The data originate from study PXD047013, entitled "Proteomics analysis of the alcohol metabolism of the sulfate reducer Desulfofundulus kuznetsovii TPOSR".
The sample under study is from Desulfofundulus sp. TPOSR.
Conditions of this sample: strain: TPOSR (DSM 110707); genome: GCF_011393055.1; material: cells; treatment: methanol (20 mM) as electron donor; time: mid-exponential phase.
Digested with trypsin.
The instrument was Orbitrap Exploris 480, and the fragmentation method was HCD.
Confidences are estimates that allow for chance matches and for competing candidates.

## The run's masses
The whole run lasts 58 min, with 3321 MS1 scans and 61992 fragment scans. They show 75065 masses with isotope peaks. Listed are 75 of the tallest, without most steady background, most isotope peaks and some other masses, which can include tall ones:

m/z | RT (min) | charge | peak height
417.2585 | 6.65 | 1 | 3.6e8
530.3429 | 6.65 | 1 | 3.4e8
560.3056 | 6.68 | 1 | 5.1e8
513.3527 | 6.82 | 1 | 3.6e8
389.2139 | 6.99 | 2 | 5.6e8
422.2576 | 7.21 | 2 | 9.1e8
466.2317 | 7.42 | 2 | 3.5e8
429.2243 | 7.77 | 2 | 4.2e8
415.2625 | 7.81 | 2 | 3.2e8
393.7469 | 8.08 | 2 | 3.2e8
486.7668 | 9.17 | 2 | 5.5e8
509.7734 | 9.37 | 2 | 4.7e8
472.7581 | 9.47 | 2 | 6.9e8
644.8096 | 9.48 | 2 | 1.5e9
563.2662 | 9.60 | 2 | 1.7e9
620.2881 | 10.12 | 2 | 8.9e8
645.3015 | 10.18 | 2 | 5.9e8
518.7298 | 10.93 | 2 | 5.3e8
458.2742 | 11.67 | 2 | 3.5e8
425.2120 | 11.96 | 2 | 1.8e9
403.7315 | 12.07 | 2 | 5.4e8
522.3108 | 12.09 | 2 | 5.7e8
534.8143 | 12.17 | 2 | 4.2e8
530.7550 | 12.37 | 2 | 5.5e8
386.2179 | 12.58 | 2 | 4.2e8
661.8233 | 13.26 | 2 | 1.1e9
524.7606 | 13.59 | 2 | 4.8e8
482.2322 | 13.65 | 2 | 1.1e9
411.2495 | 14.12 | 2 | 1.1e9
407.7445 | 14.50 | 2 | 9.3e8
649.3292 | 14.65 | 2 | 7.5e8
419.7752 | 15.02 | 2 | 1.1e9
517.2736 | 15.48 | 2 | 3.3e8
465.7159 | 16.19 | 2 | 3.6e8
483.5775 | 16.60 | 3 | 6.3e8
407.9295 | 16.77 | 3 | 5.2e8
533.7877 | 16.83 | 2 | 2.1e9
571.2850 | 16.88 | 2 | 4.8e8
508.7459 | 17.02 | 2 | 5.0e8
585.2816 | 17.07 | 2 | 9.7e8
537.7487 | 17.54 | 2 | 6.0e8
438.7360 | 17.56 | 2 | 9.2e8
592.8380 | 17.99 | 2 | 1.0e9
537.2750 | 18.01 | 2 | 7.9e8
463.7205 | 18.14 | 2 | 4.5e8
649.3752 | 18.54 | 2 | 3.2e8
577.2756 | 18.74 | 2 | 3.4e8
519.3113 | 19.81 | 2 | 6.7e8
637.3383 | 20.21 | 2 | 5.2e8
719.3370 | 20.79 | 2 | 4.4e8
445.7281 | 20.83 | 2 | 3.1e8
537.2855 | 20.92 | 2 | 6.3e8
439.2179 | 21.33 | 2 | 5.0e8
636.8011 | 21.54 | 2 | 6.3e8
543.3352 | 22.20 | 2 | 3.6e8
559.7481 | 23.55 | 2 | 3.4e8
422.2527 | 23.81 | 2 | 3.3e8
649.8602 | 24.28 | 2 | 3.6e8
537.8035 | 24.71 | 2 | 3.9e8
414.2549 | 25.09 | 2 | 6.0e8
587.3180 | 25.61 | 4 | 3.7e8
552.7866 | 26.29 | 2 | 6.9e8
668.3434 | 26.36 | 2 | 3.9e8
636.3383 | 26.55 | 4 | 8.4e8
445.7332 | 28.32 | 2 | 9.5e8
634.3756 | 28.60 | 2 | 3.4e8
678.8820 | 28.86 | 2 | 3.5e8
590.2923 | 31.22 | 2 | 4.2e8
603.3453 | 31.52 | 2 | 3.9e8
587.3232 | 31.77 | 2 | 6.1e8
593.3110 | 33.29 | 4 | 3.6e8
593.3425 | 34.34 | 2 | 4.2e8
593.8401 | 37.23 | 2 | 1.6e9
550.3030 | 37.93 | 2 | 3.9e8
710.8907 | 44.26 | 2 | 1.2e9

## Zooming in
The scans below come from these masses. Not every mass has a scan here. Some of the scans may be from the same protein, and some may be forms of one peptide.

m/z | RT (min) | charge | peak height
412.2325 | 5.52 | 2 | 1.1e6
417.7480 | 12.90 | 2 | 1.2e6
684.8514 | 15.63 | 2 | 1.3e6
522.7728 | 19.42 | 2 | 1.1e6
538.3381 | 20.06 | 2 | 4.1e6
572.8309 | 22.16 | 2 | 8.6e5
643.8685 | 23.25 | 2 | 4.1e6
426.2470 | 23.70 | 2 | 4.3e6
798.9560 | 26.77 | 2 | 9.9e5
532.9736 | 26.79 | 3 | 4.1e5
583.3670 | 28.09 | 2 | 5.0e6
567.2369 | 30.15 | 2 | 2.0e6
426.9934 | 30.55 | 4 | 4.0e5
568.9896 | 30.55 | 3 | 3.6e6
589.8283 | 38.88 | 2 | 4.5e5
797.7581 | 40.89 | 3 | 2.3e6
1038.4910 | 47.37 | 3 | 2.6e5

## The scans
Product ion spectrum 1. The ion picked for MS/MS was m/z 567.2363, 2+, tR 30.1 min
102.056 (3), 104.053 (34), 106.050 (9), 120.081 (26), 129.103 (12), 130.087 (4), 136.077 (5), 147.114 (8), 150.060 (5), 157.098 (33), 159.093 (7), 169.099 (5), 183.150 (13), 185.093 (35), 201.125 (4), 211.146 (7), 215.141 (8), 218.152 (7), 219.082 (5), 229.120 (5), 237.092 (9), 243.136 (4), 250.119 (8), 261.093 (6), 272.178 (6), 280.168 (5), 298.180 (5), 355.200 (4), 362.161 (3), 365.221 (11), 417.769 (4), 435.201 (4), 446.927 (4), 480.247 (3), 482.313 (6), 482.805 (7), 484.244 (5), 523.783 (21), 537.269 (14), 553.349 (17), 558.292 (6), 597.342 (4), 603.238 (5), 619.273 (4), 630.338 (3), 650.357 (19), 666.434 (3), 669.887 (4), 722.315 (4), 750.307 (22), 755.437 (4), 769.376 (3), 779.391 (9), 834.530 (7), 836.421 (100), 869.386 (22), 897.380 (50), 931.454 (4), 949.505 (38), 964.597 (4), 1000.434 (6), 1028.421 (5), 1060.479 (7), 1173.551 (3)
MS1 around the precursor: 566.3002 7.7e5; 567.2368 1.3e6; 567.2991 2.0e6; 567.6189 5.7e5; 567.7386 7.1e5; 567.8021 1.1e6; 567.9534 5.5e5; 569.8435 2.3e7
Proposed peptides:
#1 DTDRDFFMS (95%)
What each peak is: y1 at 106.050, y2 at 237.092, b5 at 603.238, b6 at 750.307, b7 at 897.380, b8 at 1028.421, y2-H2O at 219.082, y8-H2O at 1000.434, a6 at 722.315, a7 at 869.386, imm(M) at 104.053, imm(F) at 120.081

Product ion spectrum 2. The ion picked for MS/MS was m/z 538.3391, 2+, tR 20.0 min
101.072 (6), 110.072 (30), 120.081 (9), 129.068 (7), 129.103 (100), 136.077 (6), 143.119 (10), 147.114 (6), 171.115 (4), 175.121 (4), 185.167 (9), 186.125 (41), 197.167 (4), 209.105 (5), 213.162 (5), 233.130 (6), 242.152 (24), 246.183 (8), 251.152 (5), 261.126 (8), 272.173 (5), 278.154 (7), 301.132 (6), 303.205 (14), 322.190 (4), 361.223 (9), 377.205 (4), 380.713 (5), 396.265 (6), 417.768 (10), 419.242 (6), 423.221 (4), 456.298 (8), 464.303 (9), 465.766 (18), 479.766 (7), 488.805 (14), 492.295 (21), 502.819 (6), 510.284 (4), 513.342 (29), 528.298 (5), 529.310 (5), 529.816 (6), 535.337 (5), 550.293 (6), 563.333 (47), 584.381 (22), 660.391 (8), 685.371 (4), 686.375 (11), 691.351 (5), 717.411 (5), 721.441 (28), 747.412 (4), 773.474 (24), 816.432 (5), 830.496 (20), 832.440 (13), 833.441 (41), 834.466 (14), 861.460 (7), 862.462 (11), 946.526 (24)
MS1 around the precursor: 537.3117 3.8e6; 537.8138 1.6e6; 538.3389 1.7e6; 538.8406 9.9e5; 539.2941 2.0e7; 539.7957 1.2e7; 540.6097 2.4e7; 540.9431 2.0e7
Proposed peptides:
#1 AGIIHAPIGKV (99%)
What each peak is: y2 at 246.183, y3 at 303.205, y5 at 513.342, y6 at 584.381, y7 at 721.441, y7^2 at 361.223, y8^2 at 417.768, y10^2 at 502.819, b2 at 129.068, b3 at 242.152, b5 at 492.295, b6 at 563.333, b7 at 660.391, b8 at 773.474, b9 at 830.496, a2 at 101.072, a5 at 464.303, a6 at 535.337, int. IHA at 322.190, int. PIGK at 396.265, int. IHAP at 419.242, imm(H) at 110.072

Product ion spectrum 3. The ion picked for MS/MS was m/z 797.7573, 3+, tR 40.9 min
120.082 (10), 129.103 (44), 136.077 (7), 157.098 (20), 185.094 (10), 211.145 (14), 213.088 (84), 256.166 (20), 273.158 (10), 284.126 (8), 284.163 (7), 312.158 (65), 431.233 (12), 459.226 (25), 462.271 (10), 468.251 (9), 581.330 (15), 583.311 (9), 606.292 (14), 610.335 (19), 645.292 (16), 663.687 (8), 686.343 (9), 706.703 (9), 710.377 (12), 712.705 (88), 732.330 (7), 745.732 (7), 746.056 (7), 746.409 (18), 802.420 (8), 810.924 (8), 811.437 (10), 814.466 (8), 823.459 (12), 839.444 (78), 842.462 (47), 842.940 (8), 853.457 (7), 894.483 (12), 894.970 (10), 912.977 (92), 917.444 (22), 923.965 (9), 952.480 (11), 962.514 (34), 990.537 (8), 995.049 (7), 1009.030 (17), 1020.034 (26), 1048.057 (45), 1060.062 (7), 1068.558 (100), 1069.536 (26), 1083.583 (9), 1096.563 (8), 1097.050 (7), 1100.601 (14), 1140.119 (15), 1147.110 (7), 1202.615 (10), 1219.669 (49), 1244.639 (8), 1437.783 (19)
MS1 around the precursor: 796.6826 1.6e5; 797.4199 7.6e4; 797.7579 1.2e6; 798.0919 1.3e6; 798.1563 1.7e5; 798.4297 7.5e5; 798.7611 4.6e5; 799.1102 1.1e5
Proposed peptides:
#1 VGVPDVFGESGKPGELLEKYGLT (99%)
What each peak is: y5 at 581.330, y6 at 710.377, y7 at 823.459, y11 at 1219.669, y11^2 at 610.335, y14^2 at 746.409, y15^2 at 810.924, y16^2 at 839.444, y17^2 at 912.977, y18^2 at 962.514, y19^2 at 1020.034, y20^2 at 1068.558, y20^3 at 712.705, y21^3 at 745.732, b2 at 157.098, b3 at 256.166, b5 at 468.251, y15-NH3^2 at 802.420, a2 at 129.103, int. PD-CO at 185.094, int. PD at 213.088, int. SGK at 273.158, int. PGE at 284.126, int. VPD at 312.158, int. PDVF at 459.226, int. KYGL at 462.271, int. PDVFGE at 645.292, imm(F) at 120.082, imm(Y) at 136.077

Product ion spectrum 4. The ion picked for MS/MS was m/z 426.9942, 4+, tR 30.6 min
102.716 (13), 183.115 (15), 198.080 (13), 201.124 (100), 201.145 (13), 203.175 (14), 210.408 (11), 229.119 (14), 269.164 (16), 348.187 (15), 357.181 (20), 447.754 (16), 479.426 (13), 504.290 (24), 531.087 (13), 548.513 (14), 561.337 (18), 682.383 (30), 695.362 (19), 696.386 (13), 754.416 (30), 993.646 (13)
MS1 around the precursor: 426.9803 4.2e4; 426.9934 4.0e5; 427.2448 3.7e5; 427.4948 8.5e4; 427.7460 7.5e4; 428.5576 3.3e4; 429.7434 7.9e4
Proposed peptides:
#1 DILNELLAKHTGQPR (90%)
What each peak is: y6 at 695.362, y6^2 at 348.187, y8^2 at 447.754, y9^2 at 504.290, y12^2 at 682.383, b2 at 229.119, a2 at 201.124, int. LNE at 357.181

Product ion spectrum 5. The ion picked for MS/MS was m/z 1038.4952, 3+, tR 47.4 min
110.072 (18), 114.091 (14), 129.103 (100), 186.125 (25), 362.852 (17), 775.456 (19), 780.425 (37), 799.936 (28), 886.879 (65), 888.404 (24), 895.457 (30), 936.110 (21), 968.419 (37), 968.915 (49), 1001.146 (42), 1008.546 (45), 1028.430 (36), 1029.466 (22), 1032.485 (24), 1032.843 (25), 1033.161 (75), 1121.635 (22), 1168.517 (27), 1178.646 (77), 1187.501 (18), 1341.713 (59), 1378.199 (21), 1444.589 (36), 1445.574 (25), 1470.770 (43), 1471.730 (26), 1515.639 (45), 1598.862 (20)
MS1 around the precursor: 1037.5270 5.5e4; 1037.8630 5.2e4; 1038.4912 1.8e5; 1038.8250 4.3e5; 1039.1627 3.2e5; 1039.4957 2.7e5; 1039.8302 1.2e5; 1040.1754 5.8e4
Proposed peptides:
#1 DTDRDFFMSAEEAKEYGIIDEVLTYR (90%)
What each peak is: y6 at 780.425, y7 at 895.457, y8 at 1008.546, y9 at 1121.635, y10 at 1178.646, y11 at 1341.713, y12 at 1470.770, y13 at 1598.862, y13^2 at 799.936, b8 at 1028.430, b12 at 1444.589, b13 at 1515.639, b15^2 at 886.879, b16^2 at 968.419, parent-H2O^3 at 1032.485, b16^2+i at 968.915

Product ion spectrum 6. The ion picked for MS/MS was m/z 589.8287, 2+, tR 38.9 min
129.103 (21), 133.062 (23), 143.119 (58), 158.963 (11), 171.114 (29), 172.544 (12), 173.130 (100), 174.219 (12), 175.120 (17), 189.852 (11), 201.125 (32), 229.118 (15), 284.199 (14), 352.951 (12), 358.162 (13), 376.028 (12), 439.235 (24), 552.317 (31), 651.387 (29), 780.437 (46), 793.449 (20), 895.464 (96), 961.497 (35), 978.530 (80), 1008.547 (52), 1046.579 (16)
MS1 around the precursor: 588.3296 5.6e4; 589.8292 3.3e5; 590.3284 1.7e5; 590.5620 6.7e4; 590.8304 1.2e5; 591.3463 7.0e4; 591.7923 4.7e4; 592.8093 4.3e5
Compared with scan 5, this peptide measures about 1934.82 Da lighter. Shared peaks include scan 5's y6, y7 and y8.
Proposed peptides:
#1 GIIDEVLTYR (99%)
What each peak is: y1 at 175.120, y3 at 439.235, y4 at 552.317, y5 at 651.387, y6 at 780.437, y7 at 895.464, y8 at 1008.547, b2 at 171.114, b3 at 284.199, a2 at 143.119, int. ID-CO at 201.125, int. ID at 229.118, int. IDE at 358.162

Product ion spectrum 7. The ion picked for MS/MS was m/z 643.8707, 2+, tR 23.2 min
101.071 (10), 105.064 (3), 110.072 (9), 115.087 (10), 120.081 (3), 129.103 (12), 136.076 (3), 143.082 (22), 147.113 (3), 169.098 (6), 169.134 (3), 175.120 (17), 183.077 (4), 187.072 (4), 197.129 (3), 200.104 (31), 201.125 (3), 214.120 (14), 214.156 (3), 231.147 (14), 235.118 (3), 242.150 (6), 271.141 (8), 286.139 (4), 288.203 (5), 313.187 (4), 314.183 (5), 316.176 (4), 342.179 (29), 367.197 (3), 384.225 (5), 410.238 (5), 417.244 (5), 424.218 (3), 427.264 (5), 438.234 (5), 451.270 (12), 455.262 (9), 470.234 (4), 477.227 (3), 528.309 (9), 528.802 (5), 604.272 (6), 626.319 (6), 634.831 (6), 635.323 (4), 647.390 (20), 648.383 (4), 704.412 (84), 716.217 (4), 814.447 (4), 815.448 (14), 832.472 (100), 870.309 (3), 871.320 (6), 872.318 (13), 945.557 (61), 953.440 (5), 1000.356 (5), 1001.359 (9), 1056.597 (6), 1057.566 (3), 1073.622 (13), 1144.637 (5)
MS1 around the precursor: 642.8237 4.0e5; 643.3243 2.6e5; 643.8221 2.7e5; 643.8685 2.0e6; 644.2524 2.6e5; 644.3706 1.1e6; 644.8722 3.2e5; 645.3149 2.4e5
Proposed peptides:
#1 AAAQIQGPVYIR (99%)
What each peak is: y1 at 175.120, y2 at 288.203, y3 at 451.270, y5 at 647.390, y6 at 704.412, y7 at 832.472, y8 at 945.557, y9 at 1073.622, b2 at 143.082, b3 at 214.120, b4 at 342.179, b5 at 455.262, y7-NH3 at 815.448, y9-NH3 at 1056.597, y9-NH3^2 at 528.802, b5-NH3 at 438.234, a2 at 115.087, a4 at 314.183, int. PV-CO at 169.134, int. PV at 197.129, int. AQ at 200.104, int. QI-CO at 214.156, int. QI at 242.150, int. AAQ at 271.141, int. AQI at 313.187, int. AAQI at 384.225, imm(Q) at 101.071, imm(Y) at 136.076

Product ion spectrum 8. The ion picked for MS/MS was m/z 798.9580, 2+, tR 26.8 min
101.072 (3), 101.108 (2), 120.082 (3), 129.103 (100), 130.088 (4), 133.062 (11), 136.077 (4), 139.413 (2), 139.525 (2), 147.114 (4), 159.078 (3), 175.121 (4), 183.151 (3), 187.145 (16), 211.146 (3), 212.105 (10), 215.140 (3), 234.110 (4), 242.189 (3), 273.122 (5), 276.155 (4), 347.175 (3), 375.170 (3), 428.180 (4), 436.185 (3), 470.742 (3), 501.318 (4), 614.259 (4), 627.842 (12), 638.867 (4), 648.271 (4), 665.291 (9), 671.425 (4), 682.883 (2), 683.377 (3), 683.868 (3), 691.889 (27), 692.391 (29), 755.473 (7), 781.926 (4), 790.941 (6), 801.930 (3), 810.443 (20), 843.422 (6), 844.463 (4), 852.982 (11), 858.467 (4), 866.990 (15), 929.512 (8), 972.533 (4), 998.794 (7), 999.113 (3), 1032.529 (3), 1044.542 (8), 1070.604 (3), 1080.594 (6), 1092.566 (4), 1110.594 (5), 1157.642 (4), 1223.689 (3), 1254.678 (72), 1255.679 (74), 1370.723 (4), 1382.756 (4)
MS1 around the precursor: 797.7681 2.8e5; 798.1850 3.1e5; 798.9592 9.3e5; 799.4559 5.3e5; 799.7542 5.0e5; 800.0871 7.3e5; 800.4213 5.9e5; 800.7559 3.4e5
Proposed peptides:
#1 TIKPLDEEAVIAAAR (99%)
What each peak is: y1 at 175.121, y5 at 501.318, y7 at 671.425, y9 at 929.512, y10 at 1044.542, y12 at 1254.678, y12^2 at 627.842, y13^2 at 691.889, b2 at 215.140, y13-H2O^2 at 682.883, y13-NH3^2 at 683.377, a2 at 187.145, imm(K) at 101.108, y13^2+i at 692.391, y12+i at 1255.679

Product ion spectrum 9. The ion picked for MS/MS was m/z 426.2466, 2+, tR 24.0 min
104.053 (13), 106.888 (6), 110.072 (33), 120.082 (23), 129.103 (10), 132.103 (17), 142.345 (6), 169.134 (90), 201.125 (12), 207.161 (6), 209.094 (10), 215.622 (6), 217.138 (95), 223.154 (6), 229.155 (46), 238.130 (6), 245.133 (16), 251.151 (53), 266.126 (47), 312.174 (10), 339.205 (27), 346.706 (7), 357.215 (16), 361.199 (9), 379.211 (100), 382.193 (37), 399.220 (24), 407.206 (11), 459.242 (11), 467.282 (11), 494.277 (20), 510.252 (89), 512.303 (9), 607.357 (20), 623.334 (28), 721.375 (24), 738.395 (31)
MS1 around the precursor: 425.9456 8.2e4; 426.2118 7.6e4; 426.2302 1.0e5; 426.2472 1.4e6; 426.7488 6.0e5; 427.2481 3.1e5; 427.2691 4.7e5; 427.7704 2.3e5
Proposed peptides:
#1 IMLHQPL (99%)
What each peak is: y1 at 132.103, y2 at 229.155, y3 at 357.215, y4 at 494.277, y5 at 607.357, y6 at 738.395, b2 at 245.133, b5 at 623.334, b5^2 at 312.174, y3-H2O at 339.205, y6-NH3 at 721.375, a2 at 217.138, int. LHQ at 379.211, int. MLH at 382.193, int. MLHQ at 510.252, imm(M) at 104.053, imm(H) at 110.072

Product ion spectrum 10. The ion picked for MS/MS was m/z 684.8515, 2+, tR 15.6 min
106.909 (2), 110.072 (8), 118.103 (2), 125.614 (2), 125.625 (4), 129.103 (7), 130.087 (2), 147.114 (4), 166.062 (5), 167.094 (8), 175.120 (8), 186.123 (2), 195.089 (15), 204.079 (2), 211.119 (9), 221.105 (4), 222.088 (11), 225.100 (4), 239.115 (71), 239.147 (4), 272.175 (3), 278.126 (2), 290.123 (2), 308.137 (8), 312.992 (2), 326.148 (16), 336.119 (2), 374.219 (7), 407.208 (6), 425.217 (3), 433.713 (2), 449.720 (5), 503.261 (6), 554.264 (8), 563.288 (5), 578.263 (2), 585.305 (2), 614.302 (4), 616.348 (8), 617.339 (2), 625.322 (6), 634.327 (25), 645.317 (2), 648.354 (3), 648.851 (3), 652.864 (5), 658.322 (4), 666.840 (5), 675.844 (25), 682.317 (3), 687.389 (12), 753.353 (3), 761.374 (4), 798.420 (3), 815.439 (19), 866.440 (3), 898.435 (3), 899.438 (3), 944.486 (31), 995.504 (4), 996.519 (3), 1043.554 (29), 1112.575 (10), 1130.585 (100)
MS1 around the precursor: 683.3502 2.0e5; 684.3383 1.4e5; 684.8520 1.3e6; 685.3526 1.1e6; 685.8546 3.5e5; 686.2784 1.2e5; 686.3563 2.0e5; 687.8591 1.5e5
Proposed peptides:
#1 THSVEQALEAQR (99%)
What each peak is: y1 at 175.120, y3 at 374.219, y4 at 503.261, y5 at 616.348, y6 at 687.389, y7 at 815.439, y8 at 944.486, y9 at 1043.554, y10 at 1130.585, y11^2 at 634.327, b2 at 239.115, b3 at 326.148, b4 at 425.217, b5 at 554.264, b6 at 682.317, b7 at 753.353, b8 at 866.440, y7-NH3 at 798.420, y10-H2O at 1112.575, y11-H2O^2 at 625.322, b2-H2O at 221.105, b3-H2O at 308.137, b4-H2O at 407.208, a2 at 211.119, parent-H2O^2 at 675.844, int. HS at 225.100, imm(H) at 110.072

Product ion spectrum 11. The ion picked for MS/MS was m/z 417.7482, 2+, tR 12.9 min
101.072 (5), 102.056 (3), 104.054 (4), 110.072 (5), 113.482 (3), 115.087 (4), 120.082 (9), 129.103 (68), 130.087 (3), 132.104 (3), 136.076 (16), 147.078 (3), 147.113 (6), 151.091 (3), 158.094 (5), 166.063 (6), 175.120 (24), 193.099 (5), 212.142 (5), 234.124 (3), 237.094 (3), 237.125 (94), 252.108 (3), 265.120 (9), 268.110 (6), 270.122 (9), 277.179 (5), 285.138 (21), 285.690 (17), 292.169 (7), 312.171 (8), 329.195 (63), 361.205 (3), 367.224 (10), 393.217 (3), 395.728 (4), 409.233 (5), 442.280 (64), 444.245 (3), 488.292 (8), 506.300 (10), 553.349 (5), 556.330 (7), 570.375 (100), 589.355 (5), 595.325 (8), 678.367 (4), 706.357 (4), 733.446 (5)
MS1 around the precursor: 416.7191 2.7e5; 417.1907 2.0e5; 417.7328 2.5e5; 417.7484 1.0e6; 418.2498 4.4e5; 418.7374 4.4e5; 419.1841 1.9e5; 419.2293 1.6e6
Proposed peptides:
#1 TYKLPGR (99%)
What each peak is: y1 at 175.120, y3 at 329.195, y4 at 442.280, y5 at 570.375, y5^2 at 285.690, y6 at 733.446, y6^2 at 367.224, b2 at 265.120, b3 at 393.217, b4 at 506.300, y1-NH3 at 158.094, y3-NH3 at 312.171, y5-NH3 at 553.349, y5-NH3^2 at 277.179, b4-H2O at 488.292, a2 at 237.125, parent-NH3^2 at 409.233, int. YK at 292.169, imm(Y) at 136.076

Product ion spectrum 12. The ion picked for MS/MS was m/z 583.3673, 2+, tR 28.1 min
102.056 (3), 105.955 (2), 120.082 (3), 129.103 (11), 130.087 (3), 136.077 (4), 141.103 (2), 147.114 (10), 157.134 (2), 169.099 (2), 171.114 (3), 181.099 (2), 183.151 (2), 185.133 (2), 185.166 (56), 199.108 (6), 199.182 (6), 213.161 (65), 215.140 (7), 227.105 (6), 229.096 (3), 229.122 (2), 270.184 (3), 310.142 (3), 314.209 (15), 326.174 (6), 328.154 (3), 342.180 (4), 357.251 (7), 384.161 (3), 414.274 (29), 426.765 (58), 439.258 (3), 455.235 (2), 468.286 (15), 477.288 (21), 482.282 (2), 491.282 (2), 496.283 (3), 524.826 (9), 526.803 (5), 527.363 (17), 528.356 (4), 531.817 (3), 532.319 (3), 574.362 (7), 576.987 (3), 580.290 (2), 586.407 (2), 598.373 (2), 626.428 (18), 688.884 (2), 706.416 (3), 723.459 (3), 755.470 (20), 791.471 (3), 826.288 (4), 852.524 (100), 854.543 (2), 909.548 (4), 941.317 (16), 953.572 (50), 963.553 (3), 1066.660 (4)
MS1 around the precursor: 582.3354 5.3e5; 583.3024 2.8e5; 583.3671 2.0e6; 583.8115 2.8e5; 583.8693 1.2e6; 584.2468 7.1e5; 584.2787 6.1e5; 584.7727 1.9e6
Proposed peptides:
#1 VLTPEVIGPIK (99%)
What each peak is: y1 at 147.114, y3 at 357.251, y4 at 414.274, y5 at 527.363, y6 at 626.428, y7 at 755.470, y8 at 852.524, y8^2 at 426.765, y9 at 953.572, y9^2 at 477.288, y10 at 1066.660, b2 at 213.161, b3 at 314.209, y1-H2O at 129.103, y1-NH3 at 130.087, y9-H2O^2 at 468.286, y10-H2O^2 at 524.826, b8-H2O at 791.471, a2 at 185.166, parent-H2O^2 at 574.362, int. IG at 171.114, int. TP-H2O at 181.099, int. TP at 199.108, int. LT at 215.140, int. PE at 227.105, int. EV at 229.122, int. VIG at 270.184, int. TPE-H2O at 310.142, int. PEV at 326.174, int. TPE at 328.154, int. PEVI at 439.258, int. PEVIG at 496.283, imm(E) at 102.056

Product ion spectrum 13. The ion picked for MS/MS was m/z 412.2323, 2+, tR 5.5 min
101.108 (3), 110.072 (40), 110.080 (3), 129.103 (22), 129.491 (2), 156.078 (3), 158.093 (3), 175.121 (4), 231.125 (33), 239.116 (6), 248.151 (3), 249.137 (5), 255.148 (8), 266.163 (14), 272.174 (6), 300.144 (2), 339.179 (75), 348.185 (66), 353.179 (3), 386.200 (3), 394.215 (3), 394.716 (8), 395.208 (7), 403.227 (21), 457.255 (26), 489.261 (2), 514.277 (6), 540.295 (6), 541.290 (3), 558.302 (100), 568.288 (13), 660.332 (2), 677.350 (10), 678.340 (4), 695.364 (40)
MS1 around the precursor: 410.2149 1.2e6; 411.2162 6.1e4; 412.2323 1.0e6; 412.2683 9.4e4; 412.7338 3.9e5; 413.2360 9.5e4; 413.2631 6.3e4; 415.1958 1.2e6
Proposed peptides:
#1 KHTGQPR (99%)
What each peak is: y1 at 175.121, y2 at 272.174, y4 at 457.255, y5 at 558.302, y6 at 695.364, y6^2 at 348.185, b2 at 266.163, y1-NH3 at 158.093, y2-NH3 at 255.148, y5-H2O at 540.295, y6-H2O at 677.350, y6-NH3 at 678.340, y6-H2O^2 at 339.179, b2-H2O at 248.151, b2-NH3 at 249.137, a1 at 101.108, parent-H2O^2 at 403.227, int. HT at 239.116, imm(H) at 110.072

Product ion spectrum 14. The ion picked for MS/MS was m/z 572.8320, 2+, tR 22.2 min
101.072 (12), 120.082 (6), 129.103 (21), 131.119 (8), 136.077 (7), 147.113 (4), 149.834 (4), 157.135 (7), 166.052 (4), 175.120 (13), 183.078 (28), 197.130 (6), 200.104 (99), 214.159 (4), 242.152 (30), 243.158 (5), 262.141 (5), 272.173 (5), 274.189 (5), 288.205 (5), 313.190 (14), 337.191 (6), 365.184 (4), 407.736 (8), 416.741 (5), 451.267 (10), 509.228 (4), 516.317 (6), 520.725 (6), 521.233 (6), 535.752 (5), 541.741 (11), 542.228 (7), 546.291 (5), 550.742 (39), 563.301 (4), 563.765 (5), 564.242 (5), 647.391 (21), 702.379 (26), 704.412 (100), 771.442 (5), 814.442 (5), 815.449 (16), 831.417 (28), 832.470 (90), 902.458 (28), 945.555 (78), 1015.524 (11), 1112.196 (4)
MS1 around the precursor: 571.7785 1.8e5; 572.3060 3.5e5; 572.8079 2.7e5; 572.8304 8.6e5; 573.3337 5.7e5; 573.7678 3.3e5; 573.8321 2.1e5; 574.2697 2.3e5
Compared with scan 7, the neutral mass is about 142.08 Da lighter. The peaks in common include that scan's y1, y2, y3, y5, y6, y7 and y8. Moved by the same mass: that scan's b4 to 200.104 (b2 here), b5 to 313.190 (b3 here).
Proposed peptides:
#1 AQIQGPVYIR (99%)
What each peak is: y1 at 175.120, y2 at 288.205, y3 at 451.267, y5 at 647.391, y6 at 704.412, y7 at 832.470, y7^2 at 416.741, y8 at 945.555, b2 at 200.104, b3 at 313.190, y7-NH3 at 815.449, b2-NH3 at 183.078, int. PV at 197.130, int. QI at 242.152, imm(Q) at 101.072, imm(Y) at 136.077

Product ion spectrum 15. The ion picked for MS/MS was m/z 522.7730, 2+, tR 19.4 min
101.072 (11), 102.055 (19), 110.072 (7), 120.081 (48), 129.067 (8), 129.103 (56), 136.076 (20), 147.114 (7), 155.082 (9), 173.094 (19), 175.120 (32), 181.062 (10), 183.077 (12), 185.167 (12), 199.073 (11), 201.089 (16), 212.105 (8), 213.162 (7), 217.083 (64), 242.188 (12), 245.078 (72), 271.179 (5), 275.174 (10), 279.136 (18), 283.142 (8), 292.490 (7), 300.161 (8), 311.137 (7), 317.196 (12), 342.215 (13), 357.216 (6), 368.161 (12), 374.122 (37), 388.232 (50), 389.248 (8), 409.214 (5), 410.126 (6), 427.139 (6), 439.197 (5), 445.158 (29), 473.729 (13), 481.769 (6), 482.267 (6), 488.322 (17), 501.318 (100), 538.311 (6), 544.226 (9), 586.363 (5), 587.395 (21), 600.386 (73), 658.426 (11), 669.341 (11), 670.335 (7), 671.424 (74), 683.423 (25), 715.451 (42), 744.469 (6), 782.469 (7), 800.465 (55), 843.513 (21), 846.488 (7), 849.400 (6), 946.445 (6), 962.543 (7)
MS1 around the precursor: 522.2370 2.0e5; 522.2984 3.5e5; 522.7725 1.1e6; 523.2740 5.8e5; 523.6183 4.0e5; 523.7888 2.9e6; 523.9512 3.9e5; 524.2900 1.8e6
Relative to scan 8, this peptide measures about 552.37 Da lighter. Recurring here: scan 8's y1, y5 and y7.
Proposed peptides:
#1 DEEAVIAAAR (99%)
What each peak is: y1 at 175.120, y3 at 317.196, y4 at 388.232, y5 at 501.318, y6 at 600.386, y7 at 671.424, y8 at 800.465, b2 at 245.078, b3 at 374.122, b4 at 445.158, b5 at 544.226, a2 at 217.083, int. EA-CO at 173.094, int. EA-H2O at 183.077, int. VI-CO at 185.167, int. EA at 201.089, int. VI at 213.162, imm(E) at 102.055

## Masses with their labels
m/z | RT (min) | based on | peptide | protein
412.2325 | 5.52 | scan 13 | KHTGQPR | clpP
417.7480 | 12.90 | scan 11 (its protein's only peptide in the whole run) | TYKLPGR | Uroporphyrinogen decarboxylase (A0A6N7IS02) (rests on one peptide)
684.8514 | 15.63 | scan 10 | THSVEQALEAQR | thiE
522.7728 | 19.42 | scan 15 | DEEAVIAAAR | Transketolase (A0A1M6C240)
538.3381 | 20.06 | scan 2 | AGIIHAPIGKV | rplA
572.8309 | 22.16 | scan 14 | AQIQGPVYIR | Transketolase (A0A1M6C240)
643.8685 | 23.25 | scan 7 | AAAQIQGPVYIR | Transketolase (A0A1M6C240)
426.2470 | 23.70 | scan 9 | IMLHQPL | clpP
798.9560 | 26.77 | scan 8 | TIKPLDEEAVIAAAR | Transketolase (A0A1M6C240)
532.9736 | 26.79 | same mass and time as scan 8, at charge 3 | TIKPLDEEAVIAAAR | Transketolase (A0A1M6C240)
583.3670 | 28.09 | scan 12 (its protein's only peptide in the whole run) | VLTPEVIGPIK | Conserved hypothetical integral membrane protein (A0A1M6DUS0) (rests on one peptide)
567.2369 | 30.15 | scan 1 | DTDRDFFMS | clpP
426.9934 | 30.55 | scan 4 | DILNELLAKHTGQPR | clpP
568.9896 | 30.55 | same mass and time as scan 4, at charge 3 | DILNELLAKHTGQPR | clpP
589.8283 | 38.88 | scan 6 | GIIDEVLTYR | clpP
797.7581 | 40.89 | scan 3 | VGVPDVFGESGKPGELLEKYGLT | Transketolase (A0A1M6C240)
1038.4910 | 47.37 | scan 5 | DTDRDFFMSAEEAKEYGIIDEVLTYR | clpP

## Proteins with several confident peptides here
- Scans 1, 4, 5, 6, 9 and 13: 6 peptides of ATP-dependent Clp protease proteolytic subunit (clpP, A0A1M6IYQ1, Desulfofundulus thermosubterraneus). These scans cover residues 121-127, 149-163 and 169-194 of its 197 residues.
- Scans 3, 7, 8, 14 and 15: 5 peptides of Transketolase (SAMN02745219_00566, A0A1M6C240, Desulfofundulus thermosubterraneus). These scans cover residues 150-161, 224-238 and 274-296 of its 314 residues.